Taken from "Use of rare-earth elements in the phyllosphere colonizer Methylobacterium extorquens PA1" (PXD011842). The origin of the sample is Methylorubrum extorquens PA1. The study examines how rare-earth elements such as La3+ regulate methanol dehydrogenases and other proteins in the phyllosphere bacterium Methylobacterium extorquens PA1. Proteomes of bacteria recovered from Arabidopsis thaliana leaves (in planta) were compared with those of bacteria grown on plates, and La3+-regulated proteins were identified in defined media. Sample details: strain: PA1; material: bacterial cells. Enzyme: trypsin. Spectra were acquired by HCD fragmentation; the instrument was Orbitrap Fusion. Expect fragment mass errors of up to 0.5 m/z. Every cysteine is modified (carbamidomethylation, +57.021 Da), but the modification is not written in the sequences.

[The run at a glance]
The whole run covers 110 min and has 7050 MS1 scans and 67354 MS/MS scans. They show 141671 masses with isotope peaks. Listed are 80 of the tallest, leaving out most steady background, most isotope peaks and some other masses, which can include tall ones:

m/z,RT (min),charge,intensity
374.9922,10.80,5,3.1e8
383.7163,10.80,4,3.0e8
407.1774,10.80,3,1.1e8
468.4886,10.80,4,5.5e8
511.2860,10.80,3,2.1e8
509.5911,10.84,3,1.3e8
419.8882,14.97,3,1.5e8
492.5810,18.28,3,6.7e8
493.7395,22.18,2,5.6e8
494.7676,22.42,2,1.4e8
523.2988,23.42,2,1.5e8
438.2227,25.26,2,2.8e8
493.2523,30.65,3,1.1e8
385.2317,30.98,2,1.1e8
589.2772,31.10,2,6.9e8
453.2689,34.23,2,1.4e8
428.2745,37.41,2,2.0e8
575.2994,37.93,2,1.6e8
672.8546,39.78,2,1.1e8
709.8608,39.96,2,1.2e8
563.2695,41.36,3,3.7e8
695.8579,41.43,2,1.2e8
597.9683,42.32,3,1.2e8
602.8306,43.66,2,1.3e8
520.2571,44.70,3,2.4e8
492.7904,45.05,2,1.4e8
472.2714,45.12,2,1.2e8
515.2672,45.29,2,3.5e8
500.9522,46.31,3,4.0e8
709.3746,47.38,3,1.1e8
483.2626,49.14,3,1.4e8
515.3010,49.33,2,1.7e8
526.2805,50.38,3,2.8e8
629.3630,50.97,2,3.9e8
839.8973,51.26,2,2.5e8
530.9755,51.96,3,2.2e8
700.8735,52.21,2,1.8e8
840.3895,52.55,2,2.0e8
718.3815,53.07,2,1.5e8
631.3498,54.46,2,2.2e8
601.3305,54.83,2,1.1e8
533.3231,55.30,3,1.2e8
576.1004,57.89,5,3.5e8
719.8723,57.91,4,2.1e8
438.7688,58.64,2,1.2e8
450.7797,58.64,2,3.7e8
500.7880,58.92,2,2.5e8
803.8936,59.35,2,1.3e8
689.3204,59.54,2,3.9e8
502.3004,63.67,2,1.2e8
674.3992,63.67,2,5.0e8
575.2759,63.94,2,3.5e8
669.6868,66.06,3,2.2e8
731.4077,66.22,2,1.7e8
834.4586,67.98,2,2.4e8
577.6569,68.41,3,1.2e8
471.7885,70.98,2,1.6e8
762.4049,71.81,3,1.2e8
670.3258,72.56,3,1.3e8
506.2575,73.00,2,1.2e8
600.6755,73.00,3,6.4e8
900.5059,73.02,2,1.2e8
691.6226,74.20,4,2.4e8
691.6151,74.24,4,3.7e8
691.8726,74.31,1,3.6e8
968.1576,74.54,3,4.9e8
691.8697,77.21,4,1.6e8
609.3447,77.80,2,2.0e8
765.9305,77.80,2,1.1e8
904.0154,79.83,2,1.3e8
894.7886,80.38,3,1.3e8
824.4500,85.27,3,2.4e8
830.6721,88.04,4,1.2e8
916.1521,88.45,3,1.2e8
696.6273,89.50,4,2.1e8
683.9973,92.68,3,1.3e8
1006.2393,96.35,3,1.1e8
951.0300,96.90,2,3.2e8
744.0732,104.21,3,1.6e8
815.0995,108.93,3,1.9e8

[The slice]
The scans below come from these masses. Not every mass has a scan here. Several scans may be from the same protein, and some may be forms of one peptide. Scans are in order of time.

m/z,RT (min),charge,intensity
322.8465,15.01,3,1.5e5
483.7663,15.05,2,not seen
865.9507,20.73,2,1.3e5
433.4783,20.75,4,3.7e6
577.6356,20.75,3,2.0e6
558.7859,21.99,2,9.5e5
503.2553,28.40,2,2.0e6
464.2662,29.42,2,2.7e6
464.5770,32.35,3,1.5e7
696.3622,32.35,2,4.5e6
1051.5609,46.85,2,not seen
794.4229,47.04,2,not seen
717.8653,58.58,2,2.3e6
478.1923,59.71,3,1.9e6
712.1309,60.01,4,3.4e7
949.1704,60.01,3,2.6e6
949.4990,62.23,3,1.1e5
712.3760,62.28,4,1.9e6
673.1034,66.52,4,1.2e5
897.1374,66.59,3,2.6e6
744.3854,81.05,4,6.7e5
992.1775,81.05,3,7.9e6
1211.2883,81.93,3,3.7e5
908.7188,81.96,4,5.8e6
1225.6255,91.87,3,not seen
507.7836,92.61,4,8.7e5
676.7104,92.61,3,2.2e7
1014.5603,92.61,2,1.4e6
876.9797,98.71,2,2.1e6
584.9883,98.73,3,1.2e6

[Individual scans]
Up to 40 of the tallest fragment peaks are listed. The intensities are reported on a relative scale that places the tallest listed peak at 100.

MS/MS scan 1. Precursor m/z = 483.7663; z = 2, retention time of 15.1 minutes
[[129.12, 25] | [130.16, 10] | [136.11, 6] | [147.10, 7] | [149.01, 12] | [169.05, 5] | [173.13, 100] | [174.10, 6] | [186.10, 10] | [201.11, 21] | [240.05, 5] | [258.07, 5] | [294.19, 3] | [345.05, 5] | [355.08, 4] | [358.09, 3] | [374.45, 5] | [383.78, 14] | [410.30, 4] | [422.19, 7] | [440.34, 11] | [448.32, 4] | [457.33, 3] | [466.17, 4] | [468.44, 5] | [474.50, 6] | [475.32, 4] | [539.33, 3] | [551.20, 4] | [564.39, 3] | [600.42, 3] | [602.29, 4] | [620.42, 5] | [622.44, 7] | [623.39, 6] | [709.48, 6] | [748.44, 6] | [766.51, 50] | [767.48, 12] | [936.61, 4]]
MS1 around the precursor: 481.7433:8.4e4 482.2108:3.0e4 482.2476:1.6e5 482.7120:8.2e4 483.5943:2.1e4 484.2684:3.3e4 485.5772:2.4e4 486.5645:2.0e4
Putative peptide: SLGSAEKFK (prob. 0.99)
From: Electron transfer flavoprotein subunit alpha (Mchl_1823, B7KV15, Methylorubrum extorquens)
Peak identities:
a2 173.13
y7 766.51
y1-H2O 129.12
b2 201.11
y7 2+ 383.78
y7 iso1 767.48
y8 2+ 440.34
y1 147.10
y5 622.44
y3 422.19
y6 709.48
y7-H2O 748.44
b4 345.05
b3-H2O 240.05
b3 258.07
y4 551.20
y2 294.19

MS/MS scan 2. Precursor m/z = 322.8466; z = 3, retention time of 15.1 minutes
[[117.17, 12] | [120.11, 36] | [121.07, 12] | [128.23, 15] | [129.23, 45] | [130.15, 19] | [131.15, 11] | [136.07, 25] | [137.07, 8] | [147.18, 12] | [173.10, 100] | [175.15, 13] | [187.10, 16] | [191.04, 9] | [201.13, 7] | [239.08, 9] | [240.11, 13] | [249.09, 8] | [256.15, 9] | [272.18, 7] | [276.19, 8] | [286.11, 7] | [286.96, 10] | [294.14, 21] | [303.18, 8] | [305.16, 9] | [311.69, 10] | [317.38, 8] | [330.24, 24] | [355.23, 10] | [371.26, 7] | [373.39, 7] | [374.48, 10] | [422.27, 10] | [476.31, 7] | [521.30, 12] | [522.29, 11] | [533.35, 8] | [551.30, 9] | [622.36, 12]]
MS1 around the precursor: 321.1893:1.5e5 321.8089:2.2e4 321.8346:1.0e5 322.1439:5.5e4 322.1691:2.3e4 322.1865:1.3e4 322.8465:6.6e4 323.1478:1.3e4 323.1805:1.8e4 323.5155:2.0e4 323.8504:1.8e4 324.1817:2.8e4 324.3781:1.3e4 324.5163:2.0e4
The same neutral mass as scan 1, in a different charge state and at about the same time. The peaks in common include that scan's b2, y1, y2, y3, y4 and y5.
Putative peptide: SLGSAEKFK (prob. 0.99)
From: Electron transfer flavoprotein subunit alpha (Mchl_1823, B7KV15, Methylorubrum extorquens)
Peak identities:
a2 or b4 2+ 173.10
y1-H2O 129.23
immonium F 120.11
y2 294.14
b3-H2O 240.11
y5 622.36
y1 147.18
y5 2+ 311.69
y6 2+ 355.23
y3 422.27
y4 551.30
y4 2+ or y2-H2O 276.19
y4-H2O 533.35
b2 201.13

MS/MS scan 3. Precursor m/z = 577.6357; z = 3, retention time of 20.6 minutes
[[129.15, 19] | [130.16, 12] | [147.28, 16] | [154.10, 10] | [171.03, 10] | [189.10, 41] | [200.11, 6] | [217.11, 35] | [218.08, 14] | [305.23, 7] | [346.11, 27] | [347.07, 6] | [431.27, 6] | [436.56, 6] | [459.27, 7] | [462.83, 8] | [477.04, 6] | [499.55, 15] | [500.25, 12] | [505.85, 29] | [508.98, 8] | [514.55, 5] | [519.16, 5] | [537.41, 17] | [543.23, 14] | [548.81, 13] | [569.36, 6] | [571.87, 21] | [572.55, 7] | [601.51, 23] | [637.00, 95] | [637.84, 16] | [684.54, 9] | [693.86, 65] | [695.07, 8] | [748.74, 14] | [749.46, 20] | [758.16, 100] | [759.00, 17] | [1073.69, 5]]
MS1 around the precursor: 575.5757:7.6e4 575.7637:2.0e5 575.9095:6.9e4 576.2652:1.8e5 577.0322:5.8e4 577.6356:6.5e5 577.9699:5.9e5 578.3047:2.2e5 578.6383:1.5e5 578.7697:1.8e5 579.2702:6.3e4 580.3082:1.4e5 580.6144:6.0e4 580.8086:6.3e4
Putative peptide: SEEIAKSDRPELASAK (prob. 0.99)
From: Electron transfer flavoprotein subunit alpha (Mchl_1823, B7KV15, Methylorubrum extorquens)
Peak identities:
y14 2+ 758.16
y12 2+ 637.00
y13 2+ 693.86
a2 189.10
b2 217.11
y14 3+ 505.85
b3 346.11
y11 2+ 601.51
precursor-H2O 3+ 571.87
y1-H2O 129.15
y10 2+ 537.41
y1 147.28
y13-H2O 2+ 684.54
y13 3+ 462.83
b9 2+ 508.98
y3 305.23
b4 459.27
y8 2+ 436.56
y10 1073.69

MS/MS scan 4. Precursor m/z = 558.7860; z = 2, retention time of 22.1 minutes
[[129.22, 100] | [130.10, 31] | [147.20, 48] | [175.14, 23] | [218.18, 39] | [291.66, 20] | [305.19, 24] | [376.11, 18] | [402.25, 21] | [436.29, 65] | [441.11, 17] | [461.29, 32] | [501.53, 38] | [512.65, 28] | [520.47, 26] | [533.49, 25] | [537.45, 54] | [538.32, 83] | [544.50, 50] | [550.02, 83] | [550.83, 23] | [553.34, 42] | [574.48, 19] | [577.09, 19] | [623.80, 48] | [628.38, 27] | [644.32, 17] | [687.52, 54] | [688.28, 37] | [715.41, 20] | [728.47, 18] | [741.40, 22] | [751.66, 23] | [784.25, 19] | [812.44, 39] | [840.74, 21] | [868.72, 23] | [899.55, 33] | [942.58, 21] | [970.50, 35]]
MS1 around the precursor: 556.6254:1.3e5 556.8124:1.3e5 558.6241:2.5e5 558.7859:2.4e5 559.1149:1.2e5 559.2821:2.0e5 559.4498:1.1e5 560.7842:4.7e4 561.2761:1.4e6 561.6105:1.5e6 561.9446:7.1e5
Relative to scan 3, the neutral mass is about 614.33 Da lighter. The peaks in common include that scan's y1, y3 and y8 2+.
Putative peptide: (+43.01)-SDRPELASAK (prob. 0.50)
From: Electron transfer flavoprotein subunit alpha (Mchl_1823, B7KV15, Methylorubrum extorquens), if the peptide is right
Peak identities:
y1-H2O 129.22
precursor-H2O 2+ 550.02
y8 2+ 436.29
y1 147.20
b7 812.44
y2 218.18
b9 970.50
b8 899.55
b5 628.38
y3 305.19
b6 741.40
b3 402.25
y7 715.41

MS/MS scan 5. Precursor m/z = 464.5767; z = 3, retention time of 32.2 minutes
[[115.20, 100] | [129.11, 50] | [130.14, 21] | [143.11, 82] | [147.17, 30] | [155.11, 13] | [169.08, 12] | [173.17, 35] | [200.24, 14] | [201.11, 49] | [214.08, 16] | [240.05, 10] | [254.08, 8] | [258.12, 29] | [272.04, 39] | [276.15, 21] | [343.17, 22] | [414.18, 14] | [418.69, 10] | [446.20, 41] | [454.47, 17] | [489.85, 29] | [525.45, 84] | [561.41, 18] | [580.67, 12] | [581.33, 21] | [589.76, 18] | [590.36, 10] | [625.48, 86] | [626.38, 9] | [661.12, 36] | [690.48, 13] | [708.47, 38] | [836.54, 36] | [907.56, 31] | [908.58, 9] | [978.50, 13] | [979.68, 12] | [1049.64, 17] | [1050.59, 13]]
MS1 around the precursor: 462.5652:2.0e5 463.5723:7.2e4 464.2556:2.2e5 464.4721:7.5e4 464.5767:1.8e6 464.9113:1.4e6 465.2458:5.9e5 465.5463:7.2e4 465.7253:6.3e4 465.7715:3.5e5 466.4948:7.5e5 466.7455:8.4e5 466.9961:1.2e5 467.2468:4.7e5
Putative peptide: AAAEAAAKFDGIEK (prob. 0.99)
From: Electron transfer flavoprotein subunit alpha (Mchl_1823, B7KV15, Methylorubrum extorquens)
Peak identities:
a2 115.20
y12 2+ 625.48
y10 2+ 525.45
b2 143.11
y1-H2O 129.11
y4 446.20
y6 708.47
y7 836.54
y13 2+ 661.12
y8 907.56
y1 147.17
y9 2+ 489.85
y2-H2O 258.12
b4 343.17
y2 276.15
y5 561.41
y11 2+ 589.76
y10 1049.64
y8 2+ 454.47
b3 214.08
b5 414.18
y6-H2O 690.48
y10 iso1 1050.59
y9 978.50
y7 2+ 418.69
y8 iso1 908.58

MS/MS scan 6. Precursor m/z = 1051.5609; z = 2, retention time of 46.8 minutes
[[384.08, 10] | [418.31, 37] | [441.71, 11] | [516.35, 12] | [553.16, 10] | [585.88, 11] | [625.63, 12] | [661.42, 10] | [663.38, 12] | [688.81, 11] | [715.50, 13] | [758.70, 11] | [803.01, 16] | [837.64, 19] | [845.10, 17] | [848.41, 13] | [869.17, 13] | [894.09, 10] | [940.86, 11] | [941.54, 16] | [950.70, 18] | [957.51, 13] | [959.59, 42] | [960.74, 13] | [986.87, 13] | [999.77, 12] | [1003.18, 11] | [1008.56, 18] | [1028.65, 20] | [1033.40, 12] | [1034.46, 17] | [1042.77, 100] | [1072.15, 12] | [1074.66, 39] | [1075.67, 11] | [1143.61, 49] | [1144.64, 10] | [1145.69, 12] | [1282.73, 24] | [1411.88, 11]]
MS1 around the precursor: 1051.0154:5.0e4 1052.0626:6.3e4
Putative peptide: TTLLYVEHAN(+0.98)GQIKDGTLK (prob. 0.99)
From: Electron transfer flavoprotein subunit alpha (Mchl_1823, B7KV15, Methylorubrum extorquens)
Peak identities:
precursor-H2O 2+ 1042.77
b10 1143.61
y9 959.59
y10 1074.66
y4 418.31
y12 1282.73
b9 1028.65
y15 2+ 837.64
y17 2+ 950.70
y9-H2O or y17-H2O 2+ 941.54
y9 iso1 960.74
b8 957.51
a6 663.38
y5-NH3 516.35
y11 1145.69
y10 iso1 1075.67
y13 1411.88
y6 661.42
b10 iso1 1144.64
y16 2+ 894.09

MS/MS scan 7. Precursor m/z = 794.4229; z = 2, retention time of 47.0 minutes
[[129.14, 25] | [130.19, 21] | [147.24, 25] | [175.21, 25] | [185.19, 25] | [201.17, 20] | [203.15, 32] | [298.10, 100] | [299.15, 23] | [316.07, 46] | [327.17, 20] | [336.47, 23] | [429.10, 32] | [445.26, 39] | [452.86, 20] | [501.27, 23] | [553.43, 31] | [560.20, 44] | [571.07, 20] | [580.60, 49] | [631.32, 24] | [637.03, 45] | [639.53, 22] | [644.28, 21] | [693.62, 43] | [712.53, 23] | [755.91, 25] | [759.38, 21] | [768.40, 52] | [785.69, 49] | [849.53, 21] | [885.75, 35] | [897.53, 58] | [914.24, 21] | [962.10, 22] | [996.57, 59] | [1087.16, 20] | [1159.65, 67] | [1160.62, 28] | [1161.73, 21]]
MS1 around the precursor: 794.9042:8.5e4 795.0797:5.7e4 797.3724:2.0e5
Compared with scan 6, this peptide measures about 514.28 Da lighter. Shifted by that mass: scan 6's y6 to 147.24 (y1 here), y9 to 445.26 (y4 here), y10 to 560.20 (y5 here), y11 to 631.32 (y6 here), y12 to 768.40 (y7 here).
Putative peptide: TTLLYVEHAN(+0.98)GQIK (prob. 0.98)
From: Electron transfer flavoprotein subunit alpha (Mchl_1823, B7KV15, Methylorubrum extorquens)
Peak identities:
b3-H2O 298.10
y10 1159.65
y9 996.57
y8 897.53
y7 768.40
precursor-H2O 2+ 785.69
y10 2+ 580.60
b3 316.07
y11 2+ 637.03
y5 560.20
y12 2+ 693.62
y4 445.26
b4 429.10
b2 203.15
y10 iso1 1160.62
y1 147.24
b2-H2O 185.19
a2 175.21
y1-H2O 129.14
y6 631.32

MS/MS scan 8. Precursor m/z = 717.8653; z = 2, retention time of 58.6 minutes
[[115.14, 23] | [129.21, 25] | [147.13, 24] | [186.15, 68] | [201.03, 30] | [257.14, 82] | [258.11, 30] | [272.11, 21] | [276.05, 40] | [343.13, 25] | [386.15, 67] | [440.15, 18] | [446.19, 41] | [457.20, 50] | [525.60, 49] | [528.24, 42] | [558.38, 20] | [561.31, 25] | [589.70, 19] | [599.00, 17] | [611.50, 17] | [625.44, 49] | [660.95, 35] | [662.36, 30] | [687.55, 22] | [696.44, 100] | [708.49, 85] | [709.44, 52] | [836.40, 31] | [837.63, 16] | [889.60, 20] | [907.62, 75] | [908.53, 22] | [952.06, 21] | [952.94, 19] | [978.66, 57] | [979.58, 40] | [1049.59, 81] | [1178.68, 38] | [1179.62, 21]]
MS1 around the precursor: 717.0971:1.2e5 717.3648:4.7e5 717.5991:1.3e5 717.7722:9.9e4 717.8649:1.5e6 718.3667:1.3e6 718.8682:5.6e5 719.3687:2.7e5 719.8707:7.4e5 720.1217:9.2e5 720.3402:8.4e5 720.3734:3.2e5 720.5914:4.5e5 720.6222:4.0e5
Compared with scan 5, the neutral mass is about 43.01 Da heavier. Shared peaks include scan 5's y7, y8, y9, y10, y10 2+, y11 2+, y12 2+ and y13 2+. Moved by the same mass: scan 5's b2 to 186.15, b3 to 257.14, b4 to 386.15, b5 to 457.20.
Putative peptide: (+43.01)-AAAEAAAKFDGIEK (prob. 0.90)
From: Electron transfer flavoprotein subunit alpha (Mchl_1823, B7KV15, Methylorubrum extorquens)
Peak identities:
y6 708.49
b3 257.14
y10 1049.59
y8 907.62
b2 186.15
b4 386.15
y9 978.66
b5 457.20
y12 2+ 625.44
y10 2+ 525.60
b6 528.24
y4 446.19
y2 276.05
y9 iso1 979.58
y11 1178.68
y13 2+ 660.95
y7 836.40
y5 561.31
y1-H2O 129.21
y1 147.13
b1 115.14
y8 iso1 908.53
y11 iso1 1179.62
y11 2+ 589.70
b5-NH3 440.15

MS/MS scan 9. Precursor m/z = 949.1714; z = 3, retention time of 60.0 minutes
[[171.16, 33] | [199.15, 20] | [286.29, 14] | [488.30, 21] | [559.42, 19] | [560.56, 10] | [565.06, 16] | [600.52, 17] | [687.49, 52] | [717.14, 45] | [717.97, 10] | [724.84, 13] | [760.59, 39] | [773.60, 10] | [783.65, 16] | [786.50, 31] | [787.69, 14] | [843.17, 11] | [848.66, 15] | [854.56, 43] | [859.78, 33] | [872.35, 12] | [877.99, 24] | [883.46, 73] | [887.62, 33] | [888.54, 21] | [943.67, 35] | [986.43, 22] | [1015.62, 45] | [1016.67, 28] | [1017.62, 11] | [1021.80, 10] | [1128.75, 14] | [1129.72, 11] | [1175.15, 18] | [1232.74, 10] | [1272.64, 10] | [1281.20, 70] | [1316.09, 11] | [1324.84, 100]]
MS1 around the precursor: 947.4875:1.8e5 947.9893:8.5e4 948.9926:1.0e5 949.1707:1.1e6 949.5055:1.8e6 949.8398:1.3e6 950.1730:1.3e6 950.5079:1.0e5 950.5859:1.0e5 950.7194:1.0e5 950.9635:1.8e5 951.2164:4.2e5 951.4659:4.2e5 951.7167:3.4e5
Putative peptide: VVSPDTFERPIYAGNAIQTVQAGAGKR (prob. 0.99)
From: Electron transfer flavoprotein subunit alpha (Mchl_1823, B7KV15, Methylorubrum extorquens)
Peak identities:
y25 3+ 883.46
y7 687.49
y10 1015.62
y24 3+ 854.56
a2 171.16
y9 887.62
y17 2+ or b16 2+ 859.78
y8 786.50
y10 iso1 1016.67
y19 2+ 986.43
y9 iso1 888.54
y5 488.30
b2 199.15
y6 559.42
y12 2+ 600.52
b10 2+ or y11 2+ 565.06
y22 3+ 783.65
y11 1128.75
y8 iso1 787.69
b3 286.29
y11 iso1 1129.72
b19-H2O 2+ 1021.80

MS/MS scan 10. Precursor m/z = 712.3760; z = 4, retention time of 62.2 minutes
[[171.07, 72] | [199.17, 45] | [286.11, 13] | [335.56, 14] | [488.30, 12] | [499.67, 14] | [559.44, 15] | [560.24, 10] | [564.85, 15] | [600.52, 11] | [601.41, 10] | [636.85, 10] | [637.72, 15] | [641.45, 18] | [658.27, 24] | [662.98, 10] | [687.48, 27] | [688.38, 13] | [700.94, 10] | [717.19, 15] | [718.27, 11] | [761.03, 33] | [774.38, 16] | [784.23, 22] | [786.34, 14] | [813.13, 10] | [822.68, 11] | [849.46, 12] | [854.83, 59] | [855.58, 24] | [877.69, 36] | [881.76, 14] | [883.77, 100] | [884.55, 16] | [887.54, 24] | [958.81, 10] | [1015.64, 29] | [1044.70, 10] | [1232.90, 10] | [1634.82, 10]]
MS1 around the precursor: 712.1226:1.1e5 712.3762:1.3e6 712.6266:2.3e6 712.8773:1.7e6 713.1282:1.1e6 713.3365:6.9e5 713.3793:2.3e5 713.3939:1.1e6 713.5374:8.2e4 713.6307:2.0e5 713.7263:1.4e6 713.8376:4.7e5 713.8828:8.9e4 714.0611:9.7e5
Compared with scan 9, this peptide measures about 0.98 Da heavier. Shared peaks include scan 9's y5, y6, y7, y8, y9, y10, y24 3+ and y25 3+.
Putative peptide: VVSPDTFERPIYAGN(+0.98)AIQTVQAGAGKR (prob. 0.90); alternatively VVSPDTFER(+0.98)PIYAGNAIQTVQAGAGKR (prob. 0.05)
The doubt is over which residue is modified.
From: Electron transfer flavoprotein subunit alpha (Mchl_1823, B7KV15, Methylorubrum extorquens)
Peak identities (first sequence):
y25 3+ 883.77
a2 171.07
y24 3+ 854.83
b2 199.17
y25-H2O 3+ 877.69
y10 1015.64
y7 687.48
y9 887.54
y13 2+ or y19 3+ 658.27
b10 2+ or y11 2+ 564.85
y6 559.44
y8 786.34
y7 iso1 688.38
b3 286.11
y5 488.30
y23 2+ 1232.90

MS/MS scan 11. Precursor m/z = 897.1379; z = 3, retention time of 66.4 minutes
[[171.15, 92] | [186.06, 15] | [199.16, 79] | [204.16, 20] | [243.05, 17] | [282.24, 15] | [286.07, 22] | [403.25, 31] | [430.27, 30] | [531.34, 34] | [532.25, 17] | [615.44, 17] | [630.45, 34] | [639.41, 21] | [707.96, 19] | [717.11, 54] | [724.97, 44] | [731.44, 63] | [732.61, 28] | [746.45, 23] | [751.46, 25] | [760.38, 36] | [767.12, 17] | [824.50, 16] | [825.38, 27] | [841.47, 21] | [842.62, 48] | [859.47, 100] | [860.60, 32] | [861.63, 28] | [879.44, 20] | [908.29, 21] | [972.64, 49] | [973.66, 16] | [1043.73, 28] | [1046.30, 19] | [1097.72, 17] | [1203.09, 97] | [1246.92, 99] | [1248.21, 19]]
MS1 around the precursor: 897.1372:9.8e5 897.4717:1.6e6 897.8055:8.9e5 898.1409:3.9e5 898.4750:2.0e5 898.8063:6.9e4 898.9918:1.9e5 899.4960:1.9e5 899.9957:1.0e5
Relative to scan 9, the neutral mass is about 156.10 Da lighter. Shared peaks include scan 9's b2 and b3. Shifted by that mass: that scan's y6 to 403.25 (y5 here), y7 to 531.34 (y6 here), y8 to 630.45 (y7 here), y9 to 731.44 (y8 here), y10 to 859.47 (y9 here).
Putative peptide: VVSPDTFERPIYAGNAIQTVQAGAGK (prob. 0.99)
From: Electron transfer flavoprotein subunit alpha (Mchl_1823, B7KV15, Methylorubrum extorquens)
Peak identities:
y9 859.47
y23 2+ 1203.09
a2 171.15
b2 199.16
y8 731.44
y10 or y19 2+ 972.64
y15 2+ 724.97
y7 630.45
y6 531.34
y9 iso1 860.60
y5 403.25
y9 2+ 430.27
y8 iso1 732.61
y11 1043.73
b7 746.45
b3 286.07
y18 2+ 908.29
y9-H2O 841.47
y2 204.16
y20 2+ 1046.30
b14 2+ 767.12

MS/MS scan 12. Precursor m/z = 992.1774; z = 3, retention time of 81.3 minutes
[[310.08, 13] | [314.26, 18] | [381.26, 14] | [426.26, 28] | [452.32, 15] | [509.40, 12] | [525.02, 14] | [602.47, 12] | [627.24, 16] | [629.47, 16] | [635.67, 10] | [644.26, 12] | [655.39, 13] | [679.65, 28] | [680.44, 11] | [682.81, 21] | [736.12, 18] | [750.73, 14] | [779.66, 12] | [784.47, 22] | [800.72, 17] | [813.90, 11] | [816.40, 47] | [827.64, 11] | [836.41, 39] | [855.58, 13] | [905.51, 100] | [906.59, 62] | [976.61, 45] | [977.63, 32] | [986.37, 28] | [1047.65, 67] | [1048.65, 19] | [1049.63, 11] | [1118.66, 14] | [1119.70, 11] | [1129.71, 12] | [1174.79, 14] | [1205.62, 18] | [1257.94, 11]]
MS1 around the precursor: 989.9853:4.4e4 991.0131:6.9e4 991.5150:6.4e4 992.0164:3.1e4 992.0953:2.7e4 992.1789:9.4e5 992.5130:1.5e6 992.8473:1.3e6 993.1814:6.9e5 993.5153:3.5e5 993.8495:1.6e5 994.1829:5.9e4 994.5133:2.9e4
Putative peptide: TAAFKPAEPGSASAAIEAVSAAAPDALGAAYK (prob. 0.90)
From: Electron transfer flavoprotein subunit alpha (Mchl_1823, B7KV15, Methylorubrum extorquens)
Peak identities:
y9 905.51
y11 1047.65
y9 iso1 906.59
b8 816.40
y10 976.61
b18 2+ 836.41
y10 iso1 977.63
precursor-H2O 3+ 986.37
y11 iso1 1048.65
y13 1205.62
b16 2+ 736.12
b17 2+ or y17-H2O 2+ 800.72
y4 452.32
y12 1118.66
y3 381.26
y2 310.08
y5 509.40
y12 iso1 1119.70

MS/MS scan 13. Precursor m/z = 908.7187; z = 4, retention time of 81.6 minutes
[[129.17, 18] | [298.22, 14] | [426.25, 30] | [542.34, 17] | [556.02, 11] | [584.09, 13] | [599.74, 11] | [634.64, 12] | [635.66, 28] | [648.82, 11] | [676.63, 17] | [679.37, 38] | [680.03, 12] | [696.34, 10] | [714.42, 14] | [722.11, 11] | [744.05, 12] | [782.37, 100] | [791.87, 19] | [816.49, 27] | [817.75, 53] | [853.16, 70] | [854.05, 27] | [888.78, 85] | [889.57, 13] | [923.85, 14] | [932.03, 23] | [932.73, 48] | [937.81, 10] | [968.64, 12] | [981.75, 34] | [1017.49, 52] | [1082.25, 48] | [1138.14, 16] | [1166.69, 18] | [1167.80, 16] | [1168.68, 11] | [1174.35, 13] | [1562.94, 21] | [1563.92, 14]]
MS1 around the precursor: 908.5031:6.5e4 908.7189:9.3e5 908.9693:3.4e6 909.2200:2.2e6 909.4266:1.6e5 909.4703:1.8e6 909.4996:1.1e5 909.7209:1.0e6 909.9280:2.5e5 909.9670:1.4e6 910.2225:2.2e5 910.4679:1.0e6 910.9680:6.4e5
Against scan 12, the neutral mass is about 657.34 Da heavier. The peaks in common include scan 12's b8. Moved by the same mass: scan 12's y5 to 1166.69 (y11 here), y9 to 1562.94 (y15 here).
Putative peptide: TAAFKPAEPGSASAAIEAVSAAAPDALGAAYKSEEIAK (prob. 0.90)
From: Electron transfer flavoprotein subunit alpha (Mchl_1823, B7KV15, Methylorubrum extorquens)
Peak identities:
y15 2+ 782.37
y18 2+ 888.78
y17 2+ 853.16
y16 2+ 817.75
y21 2+ 1017.49
b15 2+ 679.37
y20 2+ 981.75
b8 816.49
y19 2+ 932.03
y15 1562.94
y1-H2O 129.17
y11 1166.69
y6 676.63
y23 2+ 1138.14
y11 iso1 1167.80
y15 iso1 1563.92
y11 2+ 584.09

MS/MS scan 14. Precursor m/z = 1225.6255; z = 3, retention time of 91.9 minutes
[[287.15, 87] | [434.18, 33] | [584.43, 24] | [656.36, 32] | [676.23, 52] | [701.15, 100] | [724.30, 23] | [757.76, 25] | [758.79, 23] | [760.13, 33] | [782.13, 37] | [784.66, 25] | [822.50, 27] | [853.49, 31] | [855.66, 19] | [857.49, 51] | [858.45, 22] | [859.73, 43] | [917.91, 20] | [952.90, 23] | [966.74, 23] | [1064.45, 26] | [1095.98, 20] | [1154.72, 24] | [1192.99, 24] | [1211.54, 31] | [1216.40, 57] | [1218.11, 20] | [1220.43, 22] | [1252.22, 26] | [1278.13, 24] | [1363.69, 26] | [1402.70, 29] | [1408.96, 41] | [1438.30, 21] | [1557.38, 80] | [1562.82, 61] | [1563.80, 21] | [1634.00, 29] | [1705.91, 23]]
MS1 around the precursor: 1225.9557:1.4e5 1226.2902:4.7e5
Putative peptide: (+43.01)-TAAFKPAEPGSASAAIEAVSAAAPDALGAAYKSEEIAK (prob. 0.35)
From: Electron transfer flavoprotein subunit alpha (Mchl_1823, B7KV15, Methylorubrum extorquens), if the peptide is right
Peak identities:
b15 2+ 701.15
b3 287.15
y33 2+ 1557.38
y15 1562.82
y6 676.23
b18 2+ 857.49
y30 2+ 1408.96
y15 2+ 782.13
b4 434.18
y16 1634.00
b16 2+ 757.76
y15 iso1 1563.80

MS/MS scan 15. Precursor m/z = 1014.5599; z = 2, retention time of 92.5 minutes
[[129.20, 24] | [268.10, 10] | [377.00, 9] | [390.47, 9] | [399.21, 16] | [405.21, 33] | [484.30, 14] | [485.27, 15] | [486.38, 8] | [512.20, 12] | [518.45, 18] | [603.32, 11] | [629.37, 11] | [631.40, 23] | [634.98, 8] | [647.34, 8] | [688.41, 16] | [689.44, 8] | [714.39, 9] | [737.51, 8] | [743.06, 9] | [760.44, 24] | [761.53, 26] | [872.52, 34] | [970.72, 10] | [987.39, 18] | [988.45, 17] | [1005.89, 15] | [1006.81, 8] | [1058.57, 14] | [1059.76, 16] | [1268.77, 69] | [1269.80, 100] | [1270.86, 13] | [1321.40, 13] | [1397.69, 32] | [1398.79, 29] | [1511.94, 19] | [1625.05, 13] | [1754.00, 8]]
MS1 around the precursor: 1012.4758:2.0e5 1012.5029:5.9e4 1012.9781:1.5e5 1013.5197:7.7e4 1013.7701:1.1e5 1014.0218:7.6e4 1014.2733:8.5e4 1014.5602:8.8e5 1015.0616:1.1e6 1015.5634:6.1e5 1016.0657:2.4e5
Putative peptide: FKELIEPLADALGAAVGASR (prob. 0.99)
From: Electron transfer flavoprotein subunit alpha (Mchl_1823, B7KV15, Methylorubrum extorquens)
Peak identities:
y14 1268.77
y10 872.52
b3 405.21
y15 1397.69
y15 iso1 1398.79
b6 760.44
y7 or b5 631.40
b4 518.45
y8 688.41
y11-H2O 2+ 485.27
precursor-H2O 2+ 1005.89
y12 1058.57
a5 603.32
b8 970.72
y14 2+ 634.98
y8 iso1 689.44

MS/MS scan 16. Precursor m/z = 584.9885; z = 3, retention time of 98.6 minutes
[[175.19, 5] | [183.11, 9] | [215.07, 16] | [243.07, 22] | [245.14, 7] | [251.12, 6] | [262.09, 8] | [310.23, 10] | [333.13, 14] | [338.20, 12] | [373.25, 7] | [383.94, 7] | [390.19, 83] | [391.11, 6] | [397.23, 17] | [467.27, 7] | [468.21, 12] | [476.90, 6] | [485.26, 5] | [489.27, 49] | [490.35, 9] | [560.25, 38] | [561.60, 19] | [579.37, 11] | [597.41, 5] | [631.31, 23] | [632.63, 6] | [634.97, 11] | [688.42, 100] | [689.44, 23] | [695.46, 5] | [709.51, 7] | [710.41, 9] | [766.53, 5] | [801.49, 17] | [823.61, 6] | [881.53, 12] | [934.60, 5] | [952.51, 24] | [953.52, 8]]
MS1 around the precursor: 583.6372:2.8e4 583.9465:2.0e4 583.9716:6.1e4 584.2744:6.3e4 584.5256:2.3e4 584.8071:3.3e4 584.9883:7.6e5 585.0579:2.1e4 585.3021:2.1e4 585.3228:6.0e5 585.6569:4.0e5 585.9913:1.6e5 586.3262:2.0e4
Against scan 15, the neutral mass is about 275.16 Da lighter. The peaks in common include scan 15's y8 and y14 2+. Shifted by that mass: that scan's b4 to 243.07 (b2 here), b6 to 485.26 (b4 here), b8 to 695.46 (b6 here).
Putative peptide: ELIEPLADALGAAVGASR (prob. 0.99)
From: Electron transfer flavoprotein subunit alpha (Mchl_1823, B7KV15, Methylorubrum extorquens)
Peak identities:
y8 688.42
y4 390.19
y5 489.27
y6 560.25
b9 952.51
y8 iso1 689.44
y7 631.31
b2 243.07
b11 2+ 561.60
y9 801.49
a2 215.07
y3 333.13
b3-H2O 338.20
b8 881.53
y14 2+ 634.97
y5 iso1 490.35
y2 262.09
b9 iso1 953.52
y4-NH3 373.25
b4-H2O 467.27
b9 2+ 476.90
y4 iso1 391.11
y1 175.19
b6 695.46
b12 2+ 597.41
b7 766.53
b4 485.26

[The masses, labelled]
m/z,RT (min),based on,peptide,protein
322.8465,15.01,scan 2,SLGSAEKFK,Electron transfer flavoprotein subunit alpha (B7KV15)
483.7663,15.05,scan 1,SLGSAEKFK,Electron transfer flavoprotein subunit alpha (B7KV15)
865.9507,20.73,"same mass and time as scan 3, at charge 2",SEEIAKSDRPELASAK,Electron transfer flavoprotein subunit alpha (B7KV15)
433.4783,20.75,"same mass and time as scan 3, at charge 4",SEEIAKSDRPELASAK,Electron transfer flavoprotein subunit alpha (B7KV15)
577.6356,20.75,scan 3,SEEIAKSDRPELASAK,Electron transfer flavoprotein subunit alpha (B7KV15)
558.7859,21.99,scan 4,(+43.01)-SDRPELASAK (uncertain),"Electron transfer flavoprotein subunit alpha (B7KV15), if the peptide is right"
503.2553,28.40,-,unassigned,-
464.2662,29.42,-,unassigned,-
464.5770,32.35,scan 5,AAAEAAAKFDGIEK,Electron transfer flavoprotein subunit alpha (B7KV15)
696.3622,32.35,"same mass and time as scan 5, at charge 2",AAAEAAAKFDGIEK,Electron transfer flavoprotein subunit alpha (B7KV15)
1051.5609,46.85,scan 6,TTLLYVEHAN(+0.98)GQIKDGTLK,Electron transfer flavoprotein subunit alpha (B7KV15)
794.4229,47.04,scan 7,TTLLYVEHAN(+0.98)GQIK,Electron transfer flavoprotein subunit alpha (B7KV15)
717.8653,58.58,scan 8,(+43.01)-AAAEAAAKFDGIEK,Electron transfer flavoprotein subunit alpha (B7KV15)
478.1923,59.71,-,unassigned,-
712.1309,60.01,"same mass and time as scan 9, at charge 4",VVSPDTFERPIYAGNAIQTVQAGAGKR,Electron transfer flavoprotein subunit alpha (B7KV15)
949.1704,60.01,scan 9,VVSPDTFERPIYAGNAIQTVQAGAGKR,Electron transfer flavoprotein subunit alpha (B7KV15)
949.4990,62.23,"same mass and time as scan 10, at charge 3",VVSPDTFERPIYAGN(+0.98)AIQTVQAGAGKR (site uncertain),Electron transfer flavoprotein subunit alpha (B7KV15)
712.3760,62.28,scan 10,VVSPDTFERPIYAGN(+0.98)AIQTVQAGAGKR (site uncertain),Electron transfer flavoprotein subunit alpha (B7KV15)
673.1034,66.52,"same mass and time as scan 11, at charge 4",VVSPDTFERPIYAGNAIQTVQAGAGK,Electron transfer flavoprotein subunit alpha (B7KV15)
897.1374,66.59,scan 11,VVSPDTFERPIYAGNAIQTVQAGAGK,Electron transfer flavoprotein subunit alpha (B7KV15)
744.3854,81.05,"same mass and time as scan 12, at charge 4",TAAFKPAEPGSASAAIEAVSAAAPDALGAAYK,Electron transfer flavoprotein subunit alpha (B7KV15)
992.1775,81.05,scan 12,TAAFKPAEPGSASAAIEAVSAAAPDALGAAYK,Electron transfer flavoprotein subunit alpha (B7KV15)
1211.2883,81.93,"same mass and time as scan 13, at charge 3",TAAFKPAEPGSASAAIEAVSAAAPDALGAAYKSEEIAK,Electron transfer flavoprotein subunit alpha (B7KV15)
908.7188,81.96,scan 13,TAAFKPAEPGSASAAIEAVSAAAPDALGAAYKSEEIAK,Electron transfer flavoprotein subunit alpha (B7KV15)
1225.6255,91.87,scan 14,(+43.01)-TAAFKPAEPGSASAAIEAVSAAAPDALGAAYKSEEIAK (only a guess),"Electron transfer flavoprotein subunit alpha (B7KV15), if the peptide is right"
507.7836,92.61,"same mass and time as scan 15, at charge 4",FKELIEPLADALGAAVGASR,Electron transfer flavoprotein subunit alpha (B7KV15)
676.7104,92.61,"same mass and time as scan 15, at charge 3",FKELIEPLADALGAAVGASR,Electron transfer flavoprotein subunit alpha (B7KV15)
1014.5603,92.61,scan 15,FKELIEPLADALGAAVGASR,Electron transfer flavoprotein subunit alpha (B7KV15)
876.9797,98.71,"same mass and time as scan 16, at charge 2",ELIEPLADALGAAVGASR,Electron transfer flavoprotein subunit alpha (B7KV15)
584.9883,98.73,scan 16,ELIEPLADALGAAVGASR,Electron transfer flavoprotein subunit alpha (B7KV15)

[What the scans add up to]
- Scans 1, 2, 3, 5, 6, 7, 8, 9, 10, 11, 12, 13, 15 and 16: 11 peptides of Electron transfer flavoprotein subunit alpha (Mchl_1823, B7KV15, Methylorubrum extorquens). These scans cover residues 2-20, 43-56, 117-143, 149-196 and 204-230 of its 317 residues. Scans 4 and 14 may belong here too.